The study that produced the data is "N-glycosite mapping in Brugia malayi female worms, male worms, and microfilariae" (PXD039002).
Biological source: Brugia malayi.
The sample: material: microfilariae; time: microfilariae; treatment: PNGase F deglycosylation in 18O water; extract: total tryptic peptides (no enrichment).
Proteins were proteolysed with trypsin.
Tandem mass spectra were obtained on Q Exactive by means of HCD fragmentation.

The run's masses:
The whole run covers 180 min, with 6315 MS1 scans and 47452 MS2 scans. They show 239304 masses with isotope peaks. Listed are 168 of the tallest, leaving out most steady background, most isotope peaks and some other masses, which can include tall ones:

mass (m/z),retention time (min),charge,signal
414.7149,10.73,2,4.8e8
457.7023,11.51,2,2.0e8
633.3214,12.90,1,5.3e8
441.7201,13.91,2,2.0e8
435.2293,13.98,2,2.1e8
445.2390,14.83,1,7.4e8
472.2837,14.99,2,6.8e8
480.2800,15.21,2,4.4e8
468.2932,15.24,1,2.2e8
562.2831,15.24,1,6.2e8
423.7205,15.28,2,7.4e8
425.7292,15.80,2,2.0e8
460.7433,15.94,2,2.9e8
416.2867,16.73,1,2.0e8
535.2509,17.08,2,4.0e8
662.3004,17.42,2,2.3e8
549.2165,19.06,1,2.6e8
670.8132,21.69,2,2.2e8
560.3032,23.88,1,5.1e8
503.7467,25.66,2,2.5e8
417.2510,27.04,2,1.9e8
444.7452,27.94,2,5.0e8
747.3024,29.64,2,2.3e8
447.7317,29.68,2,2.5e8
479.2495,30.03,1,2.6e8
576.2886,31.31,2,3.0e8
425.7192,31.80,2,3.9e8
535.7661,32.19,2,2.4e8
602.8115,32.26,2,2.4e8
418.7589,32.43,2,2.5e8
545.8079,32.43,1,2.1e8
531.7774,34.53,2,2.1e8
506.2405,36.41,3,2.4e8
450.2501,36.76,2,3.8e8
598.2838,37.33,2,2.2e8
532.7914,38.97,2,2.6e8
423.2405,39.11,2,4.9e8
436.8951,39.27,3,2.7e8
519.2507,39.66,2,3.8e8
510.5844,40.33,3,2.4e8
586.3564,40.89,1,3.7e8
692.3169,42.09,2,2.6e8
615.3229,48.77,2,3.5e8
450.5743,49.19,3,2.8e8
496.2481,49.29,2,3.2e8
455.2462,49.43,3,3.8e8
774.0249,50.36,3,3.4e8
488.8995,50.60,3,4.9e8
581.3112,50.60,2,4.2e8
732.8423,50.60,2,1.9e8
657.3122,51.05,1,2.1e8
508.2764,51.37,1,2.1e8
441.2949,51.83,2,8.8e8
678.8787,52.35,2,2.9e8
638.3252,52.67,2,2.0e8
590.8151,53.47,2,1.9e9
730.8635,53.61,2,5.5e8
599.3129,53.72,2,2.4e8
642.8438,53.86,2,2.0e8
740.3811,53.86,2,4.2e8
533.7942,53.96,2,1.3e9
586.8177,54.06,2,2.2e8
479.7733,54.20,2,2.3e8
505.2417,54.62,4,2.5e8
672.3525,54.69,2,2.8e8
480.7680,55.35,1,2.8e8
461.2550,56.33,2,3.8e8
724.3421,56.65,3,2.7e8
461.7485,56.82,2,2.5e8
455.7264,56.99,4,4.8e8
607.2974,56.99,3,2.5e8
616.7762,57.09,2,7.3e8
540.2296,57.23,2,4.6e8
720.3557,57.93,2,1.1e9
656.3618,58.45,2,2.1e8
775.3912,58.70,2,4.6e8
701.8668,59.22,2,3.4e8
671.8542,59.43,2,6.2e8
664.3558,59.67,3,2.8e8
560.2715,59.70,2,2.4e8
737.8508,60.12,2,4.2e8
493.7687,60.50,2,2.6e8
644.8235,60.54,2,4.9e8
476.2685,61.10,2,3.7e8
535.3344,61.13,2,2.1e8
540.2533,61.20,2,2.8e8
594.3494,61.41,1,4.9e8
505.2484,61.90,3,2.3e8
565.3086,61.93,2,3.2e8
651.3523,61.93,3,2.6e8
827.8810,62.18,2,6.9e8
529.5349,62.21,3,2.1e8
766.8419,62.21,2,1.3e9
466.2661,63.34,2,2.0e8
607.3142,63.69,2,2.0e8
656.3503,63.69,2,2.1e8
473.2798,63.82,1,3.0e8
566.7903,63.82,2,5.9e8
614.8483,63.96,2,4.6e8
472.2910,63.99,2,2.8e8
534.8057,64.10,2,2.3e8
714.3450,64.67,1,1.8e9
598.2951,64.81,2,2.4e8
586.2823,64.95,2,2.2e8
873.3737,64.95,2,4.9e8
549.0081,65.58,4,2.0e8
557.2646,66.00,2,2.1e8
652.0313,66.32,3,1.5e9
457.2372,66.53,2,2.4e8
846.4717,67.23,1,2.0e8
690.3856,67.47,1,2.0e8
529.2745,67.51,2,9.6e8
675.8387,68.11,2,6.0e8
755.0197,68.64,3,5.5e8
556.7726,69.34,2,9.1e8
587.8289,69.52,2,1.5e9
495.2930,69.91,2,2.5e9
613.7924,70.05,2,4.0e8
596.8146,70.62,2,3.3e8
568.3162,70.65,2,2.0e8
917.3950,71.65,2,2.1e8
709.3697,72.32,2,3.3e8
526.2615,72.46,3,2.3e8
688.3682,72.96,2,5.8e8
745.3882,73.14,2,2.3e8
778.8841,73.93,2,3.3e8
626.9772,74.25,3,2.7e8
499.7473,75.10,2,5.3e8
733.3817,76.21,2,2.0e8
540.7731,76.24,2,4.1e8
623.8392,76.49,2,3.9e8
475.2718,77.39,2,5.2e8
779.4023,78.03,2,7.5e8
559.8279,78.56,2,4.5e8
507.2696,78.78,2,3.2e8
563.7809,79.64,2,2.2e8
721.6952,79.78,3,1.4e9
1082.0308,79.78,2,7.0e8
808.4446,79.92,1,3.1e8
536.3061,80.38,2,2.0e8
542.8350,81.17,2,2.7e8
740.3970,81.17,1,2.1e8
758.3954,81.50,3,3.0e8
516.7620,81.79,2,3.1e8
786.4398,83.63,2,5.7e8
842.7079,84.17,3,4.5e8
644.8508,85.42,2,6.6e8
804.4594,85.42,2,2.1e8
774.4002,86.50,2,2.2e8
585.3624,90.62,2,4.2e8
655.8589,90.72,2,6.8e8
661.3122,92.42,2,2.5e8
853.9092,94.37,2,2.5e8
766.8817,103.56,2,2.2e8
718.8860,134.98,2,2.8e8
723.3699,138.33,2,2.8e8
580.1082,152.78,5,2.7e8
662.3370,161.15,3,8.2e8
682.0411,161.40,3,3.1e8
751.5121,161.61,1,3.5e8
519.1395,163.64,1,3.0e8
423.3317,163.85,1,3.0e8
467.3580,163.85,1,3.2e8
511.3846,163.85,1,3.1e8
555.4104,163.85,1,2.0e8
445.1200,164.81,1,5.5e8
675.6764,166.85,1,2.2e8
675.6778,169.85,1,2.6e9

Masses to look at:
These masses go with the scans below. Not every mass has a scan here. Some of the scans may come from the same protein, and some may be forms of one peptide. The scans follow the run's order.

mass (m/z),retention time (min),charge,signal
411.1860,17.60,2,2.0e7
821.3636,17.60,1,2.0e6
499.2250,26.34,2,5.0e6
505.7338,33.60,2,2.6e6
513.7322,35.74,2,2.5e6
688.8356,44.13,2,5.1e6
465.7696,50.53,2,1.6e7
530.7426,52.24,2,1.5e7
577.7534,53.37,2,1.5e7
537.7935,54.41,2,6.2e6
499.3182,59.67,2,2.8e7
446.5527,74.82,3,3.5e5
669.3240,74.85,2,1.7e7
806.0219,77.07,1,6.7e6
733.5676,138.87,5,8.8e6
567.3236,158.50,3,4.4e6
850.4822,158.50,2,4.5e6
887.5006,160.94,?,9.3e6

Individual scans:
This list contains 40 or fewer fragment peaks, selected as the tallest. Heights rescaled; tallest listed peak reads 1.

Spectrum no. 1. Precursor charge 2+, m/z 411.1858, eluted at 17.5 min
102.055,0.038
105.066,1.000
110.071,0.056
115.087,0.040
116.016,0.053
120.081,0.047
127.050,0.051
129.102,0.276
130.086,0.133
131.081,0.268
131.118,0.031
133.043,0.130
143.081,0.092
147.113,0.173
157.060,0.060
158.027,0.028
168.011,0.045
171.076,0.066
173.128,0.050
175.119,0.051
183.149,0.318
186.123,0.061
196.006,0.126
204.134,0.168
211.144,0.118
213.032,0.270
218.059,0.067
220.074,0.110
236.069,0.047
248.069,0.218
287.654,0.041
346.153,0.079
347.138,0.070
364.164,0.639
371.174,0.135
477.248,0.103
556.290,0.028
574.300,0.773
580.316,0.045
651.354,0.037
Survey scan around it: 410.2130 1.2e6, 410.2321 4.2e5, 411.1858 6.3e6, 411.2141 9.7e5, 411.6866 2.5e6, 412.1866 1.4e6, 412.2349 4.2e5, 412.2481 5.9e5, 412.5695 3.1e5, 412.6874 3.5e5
Peaks accounted for:
147.113: y1 +K
204.134: y2 +G
364.164: y3 +C[Carbamidomethyl]
477.248: y4 +I
574.300: y5 +P
287.654: y5^2
248.069: b2 +SC[Carbamidomethyl]
129.102: y1-H2O
130.086: y1-NH3
186.123: y2-H2O
346.153: y3-H2O
347.138: y3-NH3
220.074: a2
371.174: int C[Carbamidomethyl]PI
133.043: C(cam) immonium
Possible peptides: {"SC[Carbamidomethyl]PIC[Carbamidomethyl]GK": "98%"}
Protein: C2H2-type domain-containing protein (Bm17812, A0A4E9FR17)

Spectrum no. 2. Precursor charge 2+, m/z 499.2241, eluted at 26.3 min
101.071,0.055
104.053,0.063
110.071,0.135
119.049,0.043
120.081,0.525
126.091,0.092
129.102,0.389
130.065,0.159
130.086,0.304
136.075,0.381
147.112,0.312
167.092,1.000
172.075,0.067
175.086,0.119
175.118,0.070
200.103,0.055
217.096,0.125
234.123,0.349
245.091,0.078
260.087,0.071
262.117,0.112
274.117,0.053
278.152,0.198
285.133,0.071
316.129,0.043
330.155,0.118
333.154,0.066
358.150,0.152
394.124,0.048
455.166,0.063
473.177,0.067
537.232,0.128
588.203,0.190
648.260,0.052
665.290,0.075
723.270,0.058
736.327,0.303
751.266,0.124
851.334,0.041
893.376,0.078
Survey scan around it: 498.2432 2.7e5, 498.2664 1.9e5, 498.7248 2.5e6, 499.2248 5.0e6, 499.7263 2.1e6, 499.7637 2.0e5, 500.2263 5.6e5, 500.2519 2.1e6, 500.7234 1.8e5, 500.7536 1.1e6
Peaks accounted for:
147.112: y1 +K
278.152: y2 +M
537.232: y5 +SGD
665.290: y6 +Q
736.327: y7 +A
262.117: b2 +NF
333.154: b3 +A
851.334: b8
129.102: y1-H2O
130.086: y1-NH3
648.260: y6-NH3
245.091: b2-NH3
316.129: b3-NH3
234.123: a2
200.103: int AQ
260.087: int SGD
101.071: Q immonium
104.053: M immonium
120.081: F immonium
Possible peptides: {"NFAQSGDMK": "99%"}
Protein: C2H2-type domain-containing protein (Bm17812, A0A4E9FR17)

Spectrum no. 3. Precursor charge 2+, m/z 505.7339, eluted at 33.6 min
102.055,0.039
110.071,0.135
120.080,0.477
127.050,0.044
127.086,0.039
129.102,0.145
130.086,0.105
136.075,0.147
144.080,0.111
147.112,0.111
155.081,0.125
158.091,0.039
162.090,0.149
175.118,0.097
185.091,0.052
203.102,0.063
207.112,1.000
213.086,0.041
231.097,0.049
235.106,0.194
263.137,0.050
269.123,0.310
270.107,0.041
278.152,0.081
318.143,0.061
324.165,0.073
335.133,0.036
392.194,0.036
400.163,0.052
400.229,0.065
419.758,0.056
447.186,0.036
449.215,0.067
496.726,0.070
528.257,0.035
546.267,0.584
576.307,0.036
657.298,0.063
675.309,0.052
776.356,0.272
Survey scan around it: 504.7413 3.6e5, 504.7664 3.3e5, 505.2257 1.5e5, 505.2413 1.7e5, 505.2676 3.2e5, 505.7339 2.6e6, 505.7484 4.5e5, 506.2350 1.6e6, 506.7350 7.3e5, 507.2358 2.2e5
Peaks accounted for:
147.112: y1 +K
278.152: y2 +M
392.194: y3 +N
449.215: y4 +G
546.267: y5 +P
675.309: y6 +E
776.356: y7 +T
235.106: b2 +SF
129.102: y1-H2O
130.086: y1-NH3
657.298: y6-H2O
318.143: b3-H2O
447.186: b4-H2O
207.112: a2
496.726: parent-H2O^2
127.086: int PG-CO
155.081: int PG
203.102: int TE-CO
213.086: int TE-H2O
231.097: int TE
269.123: int PGN
400.163: int PGNM
102.055: E immonium
120.080: F immonium
Possible peptides: {"SFTEPGNMK": "99%"}
Protein: C2H2-type domain-containing protein (Bm17812, A0A4E9FR17)

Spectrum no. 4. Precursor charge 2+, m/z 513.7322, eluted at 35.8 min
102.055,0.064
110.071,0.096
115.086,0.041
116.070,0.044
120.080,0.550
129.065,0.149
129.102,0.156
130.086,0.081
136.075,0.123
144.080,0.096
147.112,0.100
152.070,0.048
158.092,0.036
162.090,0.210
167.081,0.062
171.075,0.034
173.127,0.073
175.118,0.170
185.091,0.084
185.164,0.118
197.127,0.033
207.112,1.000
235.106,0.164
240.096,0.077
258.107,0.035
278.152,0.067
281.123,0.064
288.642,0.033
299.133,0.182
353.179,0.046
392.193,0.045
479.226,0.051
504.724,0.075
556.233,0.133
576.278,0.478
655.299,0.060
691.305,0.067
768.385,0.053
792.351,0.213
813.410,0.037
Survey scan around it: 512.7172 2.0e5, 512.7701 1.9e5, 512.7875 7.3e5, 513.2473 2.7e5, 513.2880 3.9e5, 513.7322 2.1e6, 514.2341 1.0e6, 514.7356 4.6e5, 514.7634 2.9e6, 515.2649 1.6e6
Peaks accounted for:
147.112: y1 +K
278.152: y2 +M
392.193: y3 +N
479.226: y4 +S
576.278: y5 +P
288.642: y5^2
691.305: y6 +D
792.351: y7 +T
235.106: b2 +SF
129.102: y1-H2O
130.086: y1-NH3
207.112: a2
504.724: parent-H2O^2
167.081: int PS-H2O
185.091: int PS
281.123: int PSN-H2O
299.133: int PSN
120.080: F immonium
Possible peptides: {"SFTDPSNMK": "99%"}
Protein: a variant or close relative of C2H2-type domain-containing protein (Bm17812, A0A4E9FR17)

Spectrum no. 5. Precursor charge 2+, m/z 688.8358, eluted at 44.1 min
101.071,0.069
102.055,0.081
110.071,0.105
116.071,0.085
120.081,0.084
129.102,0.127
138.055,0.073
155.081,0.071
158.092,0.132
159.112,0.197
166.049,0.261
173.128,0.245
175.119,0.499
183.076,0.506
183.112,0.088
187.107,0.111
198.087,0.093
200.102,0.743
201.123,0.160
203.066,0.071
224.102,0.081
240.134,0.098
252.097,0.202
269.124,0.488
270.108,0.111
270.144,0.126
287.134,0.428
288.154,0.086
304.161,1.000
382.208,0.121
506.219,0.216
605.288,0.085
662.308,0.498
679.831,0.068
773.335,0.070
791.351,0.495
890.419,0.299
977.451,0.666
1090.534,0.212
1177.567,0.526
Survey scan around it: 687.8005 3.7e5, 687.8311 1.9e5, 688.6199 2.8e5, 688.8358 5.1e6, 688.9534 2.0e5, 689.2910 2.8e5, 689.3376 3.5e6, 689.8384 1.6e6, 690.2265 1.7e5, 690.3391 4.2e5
Peaks accounted for:
175.119: y1 +R
304.161: y2 +E
506.219: y4 +SD
605.288: y5 +V
662.308: y6 +G
791.351: y7 +E
890.419: y8 +V
977.451: y9 +S
1090.534: y10 +L
1177.567: y11 +S
200.102: b2 +AQ
287.134: b3 +S
158.092: y1-NH3
773.335: y7-H2O
183.076: b2-NH3
269.124: b3-H2O
270.108: b3-NH3
382.208: b4-H2O
679.831: parent-H2O^2
159.112: int SV-CO
173.128: int SL-CO
183.112: int SL-H2O
187.107: int SV
201.123: int SL
203.066: int SD
270.144: int SLS-H2O
288.154: int SLS
101.071: Q immonium
102.055: E immonium
Possible peptides: {"AQSLSVEGVSDER": "99%"}
Protein: C2H2-type domain-containing protein (Bm17812, A0A4E9FR17)

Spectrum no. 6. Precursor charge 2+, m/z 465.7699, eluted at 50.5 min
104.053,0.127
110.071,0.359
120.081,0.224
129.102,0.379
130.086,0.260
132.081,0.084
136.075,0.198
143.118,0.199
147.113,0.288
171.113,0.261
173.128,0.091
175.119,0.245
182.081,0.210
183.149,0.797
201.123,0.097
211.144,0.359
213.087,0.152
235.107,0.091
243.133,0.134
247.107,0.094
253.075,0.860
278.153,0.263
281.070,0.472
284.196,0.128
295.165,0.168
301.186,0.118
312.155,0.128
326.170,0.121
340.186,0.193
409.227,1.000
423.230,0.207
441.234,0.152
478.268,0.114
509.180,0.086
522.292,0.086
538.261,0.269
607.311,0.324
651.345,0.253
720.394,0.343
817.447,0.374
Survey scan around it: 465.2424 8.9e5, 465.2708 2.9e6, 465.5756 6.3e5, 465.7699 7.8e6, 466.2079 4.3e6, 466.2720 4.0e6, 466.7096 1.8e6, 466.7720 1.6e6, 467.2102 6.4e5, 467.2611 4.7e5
Peaks accounted for:
147.113: y1 +K
278.153: y2 +M
478.268: y4 +TV
607.311: y5 +E
720.394: y6 +I
817.447: y7 +P
409.227: y7^2
211.144: b2 +IP
129.102: y1-H2O
130.086: y1-NH3
183.149: a2
173.128: int TV-CO
201.123: int TV
243.133: int IE
340.186: int PIE
441.234: int PIET
104.053: M immonium
Possible peptides: {"IPIETVMK": "99%"}
Protein: C2H2-type domain-containing protein (Bm17812, A0A4E9FR17)

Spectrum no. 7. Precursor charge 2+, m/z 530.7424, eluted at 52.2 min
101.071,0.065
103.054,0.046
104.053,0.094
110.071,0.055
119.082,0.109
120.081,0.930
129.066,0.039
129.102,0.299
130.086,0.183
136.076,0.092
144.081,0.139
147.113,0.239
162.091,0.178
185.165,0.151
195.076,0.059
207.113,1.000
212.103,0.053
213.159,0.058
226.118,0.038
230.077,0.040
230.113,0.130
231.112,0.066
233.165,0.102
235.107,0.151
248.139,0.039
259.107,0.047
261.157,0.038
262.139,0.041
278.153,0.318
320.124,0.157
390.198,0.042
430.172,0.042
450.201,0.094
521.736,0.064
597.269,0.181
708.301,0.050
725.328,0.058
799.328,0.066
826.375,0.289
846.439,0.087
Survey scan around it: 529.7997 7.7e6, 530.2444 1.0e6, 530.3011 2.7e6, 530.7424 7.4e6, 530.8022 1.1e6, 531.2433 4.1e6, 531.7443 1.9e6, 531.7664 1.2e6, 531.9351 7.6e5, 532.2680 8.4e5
Peaks accounted for:
147.113: y1 +K
278.153: y2 +M
450.201: y4 +GD
597.269: y5 +F
725.328: y6 +Q
826.375: y7 +T
235.107: b2 +SF
129.102: y1-H2O
130.086: y1-NH3
708.301: y6-NH3
207.113: a2
521.736: parent-H2O^2
212.103: int TQ-H2O
230.113: int TQ
320.124: int FGD
101.071: Q immonium
104.053: M immonium
120.081: F immonium
Possible peptides: {"SFTQFGDMK": "99%"}
Protein: C2H2-type domain-containing protein (Bm17812, A0A4E9FR17)

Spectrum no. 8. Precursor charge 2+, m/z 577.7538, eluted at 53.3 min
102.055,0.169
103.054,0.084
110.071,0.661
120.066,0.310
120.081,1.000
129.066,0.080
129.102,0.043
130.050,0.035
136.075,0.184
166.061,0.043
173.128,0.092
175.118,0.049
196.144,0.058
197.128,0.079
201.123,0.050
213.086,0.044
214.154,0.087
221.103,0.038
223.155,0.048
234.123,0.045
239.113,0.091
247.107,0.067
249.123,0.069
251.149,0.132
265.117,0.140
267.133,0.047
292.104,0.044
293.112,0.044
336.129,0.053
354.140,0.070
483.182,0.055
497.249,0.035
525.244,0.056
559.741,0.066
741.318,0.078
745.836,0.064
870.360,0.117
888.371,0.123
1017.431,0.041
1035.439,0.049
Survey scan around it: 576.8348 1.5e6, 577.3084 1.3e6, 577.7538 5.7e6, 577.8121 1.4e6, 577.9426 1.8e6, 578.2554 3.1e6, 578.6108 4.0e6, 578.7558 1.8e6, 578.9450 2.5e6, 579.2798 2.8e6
Peaks accounted for:
120.066: y1 +T
267.133: y2 +F
293.112: b2 +EY
888.371: b7
1035.439: b8 +F
249.123: y2-H2O
525.244: b4-H2O
741.318: b6-H2O
870.360: b7-H2O
1017.431: b8-H2O
102.055: a1
265.117: a2
221.103: int HT-H2O
223.155: int IH-CO
239.113: int HT
251.149: int IH
336.129: int HTD-H2O
354.140: int HTD
483.182: int HTDE
110.071: H immonium
120.081: F immonium
136.075: Y immonium
Possible peptides: {"EYIHTDEFT": "90%"}
Protein: Bm14735 (Bm14735, A0A0J9XRN6)

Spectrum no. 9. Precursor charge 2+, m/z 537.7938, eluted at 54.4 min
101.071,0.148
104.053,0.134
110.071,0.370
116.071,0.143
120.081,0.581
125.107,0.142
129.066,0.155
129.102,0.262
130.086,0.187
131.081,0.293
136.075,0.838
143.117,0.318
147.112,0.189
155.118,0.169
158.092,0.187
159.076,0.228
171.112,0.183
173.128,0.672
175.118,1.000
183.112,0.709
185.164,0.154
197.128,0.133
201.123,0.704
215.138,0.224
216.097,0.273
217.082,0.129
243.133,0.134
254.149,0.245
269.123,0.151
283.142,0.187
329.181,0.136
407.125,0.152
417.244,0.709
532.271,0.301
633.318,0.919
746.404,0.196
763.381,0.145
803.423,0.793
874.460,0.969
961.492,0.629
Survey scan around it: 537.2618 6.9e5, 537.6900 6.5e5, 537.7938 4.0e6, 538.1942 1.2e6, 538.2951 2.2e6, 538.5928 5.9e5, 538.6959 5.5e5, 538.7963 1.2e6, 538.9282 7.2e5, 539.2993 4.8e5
Peaks accounted for:
175.118: y1 +R
417.244: y3 +LE
532.271: y4 +D
633.318: y5 +T
746.404: y6 +L
803.423: y7 +G
874.460: y8 +A
961.492: y9 +S
201.123: b2 +LS
329.181: b4 +AG
158.092: y1-NH3
183.112: b2-H2O
254.149: b3-H2O
173.128: a2
101.071: int AG-CO
129.066: int AG
131.081: int SA-CO
143.117: int GL-CO
159.076: int SA
171.112: int GL
197.128: int LT-H2O
215.138: int LT
216.097: int SAG
217.082: int TD
243.133: int LE
Possible peptides: {"LSAGLTDLER": "99%"}
Protein: BMA-MTX-2 (Bm1_16470, A0A5S6PV46)

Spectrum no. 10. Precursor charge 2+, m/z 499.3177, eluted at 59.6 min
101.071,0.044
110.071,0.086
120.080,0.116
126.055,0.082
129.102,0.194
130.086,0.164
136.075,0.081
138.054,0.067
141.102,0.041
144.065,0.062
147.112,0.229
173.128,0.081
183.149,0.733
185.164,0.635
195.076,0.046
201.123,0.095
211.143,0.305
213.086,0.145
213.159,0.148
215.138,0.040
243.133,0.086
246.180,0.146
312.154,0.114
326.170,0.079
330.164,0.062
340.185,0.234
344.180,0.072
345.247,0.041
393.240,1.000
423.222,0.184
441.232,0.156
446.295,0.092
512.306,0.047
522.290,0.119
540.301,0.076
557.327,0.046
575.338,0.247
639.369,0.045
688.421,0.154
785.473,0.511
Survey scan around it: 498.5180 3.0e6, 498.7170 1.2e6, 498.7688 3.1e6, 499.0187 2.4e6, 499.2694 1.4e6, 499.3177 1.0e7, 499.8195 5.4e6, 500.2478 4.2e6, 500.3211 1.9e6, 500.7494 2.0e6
Peaks accounted for:
147.112: y1 +K
246.180: y2 +V
345.247: y3 +V
446.295: y4 +T
575.338: y5 +E
688.421: y6 +I
785.473: y7 +P
393.240: y7^2
213.159: b2 +LV
129.102: y1-H2O
130.086: y1-NH3
215.138: y4-NH3^2
557.327: y5-H2O
185.164: a2
173.128: int TV-CO
183.149: int PI-CO
201.123: int TV
211.143: int PI
243.133: int IE
312.154: int ETV-H2O
326.170: int IET-H2O
330.164: int ETV
340.185: int PIE
344.180: int IET
441.232: int PIET
540.301: int PIETV
639.369: int PIETVV
Possible peptides: {"LVPIETVVK": "99%"}
Protein: C2H2-type domain-containing protein (Bm17812, A0A4E9FR17)

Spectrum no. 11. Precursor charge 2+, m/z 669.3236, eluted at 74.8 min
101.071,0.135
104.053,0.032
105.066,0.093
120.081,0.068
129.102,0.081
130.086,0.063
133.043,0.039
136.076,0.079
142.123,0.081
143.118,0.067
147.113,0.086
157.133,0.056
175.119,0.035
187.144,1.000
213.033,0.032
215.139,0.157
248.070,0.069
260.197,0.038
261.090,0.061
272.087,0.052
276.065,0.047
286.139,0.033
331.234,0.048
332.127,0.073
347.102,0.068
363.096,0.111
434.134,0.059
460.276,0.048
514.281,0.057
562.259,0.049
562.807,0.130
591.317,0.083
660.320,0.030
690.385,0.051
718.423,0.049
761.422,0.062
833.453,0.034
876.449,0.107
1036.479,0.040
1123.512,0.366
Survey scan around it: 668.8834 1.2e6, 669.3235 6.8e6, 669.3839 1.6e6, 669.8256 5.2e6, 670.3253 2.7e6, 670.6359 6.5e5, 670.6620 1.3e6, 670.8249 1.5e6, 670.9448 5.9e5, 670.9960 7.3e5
Peaks accounted for:
147.113: y1 +K
260.197: y2 +L
331.234: y3 +A
460.276: y4 +E
591.317: y5 +M
690.385: y6 +V
761.422: y7 +A
876.449: y8 +D
1036.479: y9 +C[Carbamidomethyl]
1123.512: y10 +S
562.259: y10^2
215.139: b2 +TI
129.102: y1-H2O
130.086: y1-NH3
187.144: a2
660.320: parent-H2O^2
248.070: int SC[Carbamidomethyl]
261.090: int ME
276.065: int C[Carbamidomethyl]D
286.139: int DAV
332.127: int MEA
347.102: int C[Carbamidomethyl]DA
363.096: int SC[Carbamidomethyl]D
434.134: int SC[Carbamidomethyl]DA
104.053: M immonium
133.043: C(cam) immonium
Possible peptides: {"TISC[Carbamidomethyl]DAVMEALK": "99%"}
Protein: Bm14735 (Bm14735, A0A0J9XRN6)

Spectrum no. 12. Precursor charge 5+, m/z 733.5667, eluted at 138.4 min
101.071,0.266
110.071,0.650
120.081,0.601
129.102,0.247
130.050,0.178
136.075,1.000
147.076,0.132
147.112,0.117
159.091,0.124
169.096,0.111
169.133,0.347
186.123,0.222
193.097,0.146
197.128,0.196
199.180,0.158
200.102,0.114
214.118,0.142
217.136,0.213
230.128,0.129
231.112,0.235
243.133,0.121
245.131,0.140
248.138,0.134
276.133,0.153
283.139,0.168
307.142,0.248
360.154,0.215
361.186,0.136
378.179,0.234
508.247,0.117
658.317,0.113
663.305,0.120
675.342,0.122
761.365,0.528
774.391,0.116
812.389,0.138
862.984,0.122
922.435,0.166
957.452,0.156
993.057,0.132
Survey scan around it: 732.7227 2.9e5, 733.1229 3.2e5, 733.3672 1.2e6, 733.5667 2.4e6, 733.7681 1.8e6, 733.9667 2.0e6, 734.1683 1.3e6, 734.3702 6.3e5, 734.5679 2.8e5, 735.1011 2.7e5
Peaks accounted for: none
Possible peptides: unassigned

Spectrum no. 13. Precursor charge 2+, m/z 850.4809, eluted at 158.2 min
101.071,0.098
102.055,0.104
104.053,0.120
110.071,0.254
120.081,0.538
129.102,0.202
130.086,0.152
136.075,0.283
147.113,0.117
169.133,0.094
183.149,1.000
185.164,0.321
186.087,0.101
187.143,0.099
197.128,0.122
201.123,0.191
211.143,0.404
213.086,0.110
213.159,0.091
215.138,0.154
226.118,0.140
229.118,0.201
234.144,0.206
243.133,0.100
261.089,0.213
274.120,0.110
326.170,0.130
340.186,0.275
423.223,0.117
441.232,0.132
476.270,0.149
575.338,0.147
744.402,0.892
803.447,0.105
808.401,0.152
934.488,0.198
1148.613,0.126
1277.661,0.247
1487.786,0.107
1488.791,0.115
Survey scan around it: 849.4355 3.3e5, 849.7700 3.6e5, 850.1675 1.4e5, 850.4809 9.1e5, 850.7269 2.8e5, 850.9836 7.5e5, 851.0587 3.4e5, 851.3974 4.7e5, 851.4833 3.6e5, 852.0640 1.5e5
Peaks accounted for:
147.113: y1 +K
234.144: y2 +S
476.270: y4 +EL
575.338: y5 +V
803.447: y7 +EV
934.488: y8 +M
1148.613: y10 +TL
1277.661: y11 +E
1487.786: y13 +PI
744.402: y13^2
213.159: b2 +LV
129.102: y1-H2O
130.086: y1-NH3
185.164: a2
340.186: int PIE
441.232: int PIET
102.055: E immonium
104.053: M immonium
1488.791: y13 M+1
Possible peptides: {"LVPIETLMEVVELSK": "99%"}
Protein: a variant or close relative of C2H2-type domain-containing protein (Bm17812, A0A4E9FR17)

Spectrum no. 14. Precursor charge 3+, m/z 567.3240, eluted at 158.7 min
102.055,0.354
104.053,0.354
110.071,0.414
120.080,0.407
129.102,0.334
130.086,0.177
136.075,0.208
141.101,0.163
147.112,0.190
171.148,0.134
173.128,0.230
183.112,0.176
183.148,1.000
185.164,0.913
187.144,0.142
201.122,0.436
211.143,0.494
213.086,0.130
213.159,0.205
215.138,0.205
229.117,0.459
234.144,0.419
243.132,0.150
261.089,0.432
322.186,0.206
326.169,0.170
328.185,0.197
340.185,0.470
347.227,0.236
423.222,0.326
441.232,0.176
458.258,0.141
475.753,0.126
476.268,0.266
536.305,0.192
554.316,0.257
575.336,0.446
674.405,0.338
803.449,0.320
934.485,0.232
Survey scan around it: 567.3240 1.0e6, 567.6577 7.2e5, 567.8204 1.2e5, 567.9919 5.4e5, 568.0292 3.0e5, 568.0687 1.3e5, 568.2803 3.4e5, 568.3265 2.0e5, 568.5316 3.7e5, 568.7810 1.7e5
Same neutral mass as scan 13, in a different charge state. The peaks in common include scan 13's b2, y1, y2, y4, y5, y7 and y8.
Peaks accounted for:
147.112: y1 +K
234.144: y2 +S
347.227: y3 +L
476.268: y4 +E
575.336: y5 +V
674.405: y6 +V
803.449: y7 +E
934.485: y8 +M
213.159: b2 +LV
129.102: y1-H2O
130.086: y1-NH3
458.258: y4-H2O
185.164: a2
328.185: int EVV
340.185: int PIE
441.232: int PIET
554.316: int PIETL
102.055: E immonium
104.053: M immonium
Possible peptides: {"LVPIETLMEVVELSK": "99%"}
Protein: a variant or close relative of C2H2-type domain-containing protein (Bm17812, A0A4E9FR17)

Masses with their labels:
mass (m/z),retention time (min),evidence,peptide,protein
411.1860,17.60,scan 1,SC[Carbamidomethyl]PIC[Carbamidomethyl]GK,C2H2-type domain-containing protein (A0A4E9FR17)
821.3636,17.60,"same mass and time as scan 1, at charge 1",SC[Carbamidomethyl]PIC[Carbamidomethyl]GK,C2H2-type domain-containing protein (A0A4E9FR17)
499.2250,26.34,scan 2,NFAQSGDMK,C2H2-type domain-containing protein (A0A4E9FR17)
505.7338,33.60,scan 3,SFTEPGNMK,C2H2-type domain-containing protein (A0A4E9FR17)
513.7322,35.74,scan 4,SFTDPSNMK,a variant or close relative of C2H2-type domain-containing protein (A0A4E9FR17)
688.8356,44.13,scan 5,AQSLSVEGVSDER,C2H2-type domain-containing protein (A0A4E9FR17)
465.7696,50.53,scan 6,IPIETVMK,C2H2-type domain-containing protein (A0A4E9FR17)
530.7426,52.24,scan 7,SFTQFGDMK,C2H2-type domain-containing protein (A0A4E9FR17)
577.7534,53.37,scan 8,EYIHTDEFT,Bm14735 (A0A0J9XRN6)
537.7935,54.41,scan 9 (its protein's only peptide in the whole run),LSAGLTDLER,BMA-MTX-2 (A0A5S6PV46) (rests on one peptide)
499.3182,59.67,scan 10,LVPIETVVK,C2H2-type domain-containing protein (A0A4E9FR17)
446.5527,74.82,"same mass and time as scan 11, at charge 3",TISC[Carbamidomethyl]DAVMEALK,Bm14735 (A0A0J9XRN6)
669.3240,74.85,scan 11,TISC[Carbamidomethyl]DAVMEALK,Bm14735 (A0A0J9XRN6)
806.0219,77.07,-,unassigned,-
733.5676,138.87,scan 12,unassigned,-
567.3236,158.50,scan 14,LVPIETLMEVVELSK,a variant or close relative of C2H2-type domain-containing protein (A0A4E9FR17)
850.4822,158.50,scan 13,LVPIETLMEVVELSK,a variant or close relative of C2H2-type domain-containing protein (A0A4E9FR17)
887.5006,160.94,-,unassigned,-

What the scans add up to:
- Scans 1, 2, 3, 4, 5, 6, 7, 10, 13 and 14: 9 peptides of C2H2-type domain-containing protein (Bm17812, A0A4E9FR17) or of its close relatives.
- Scans 8 and 11: 2 peptides of Bm14735 (Bm14735, A0A0J9XRN6). These scans cover residues 72-83 and 87-95 of its 95 residues.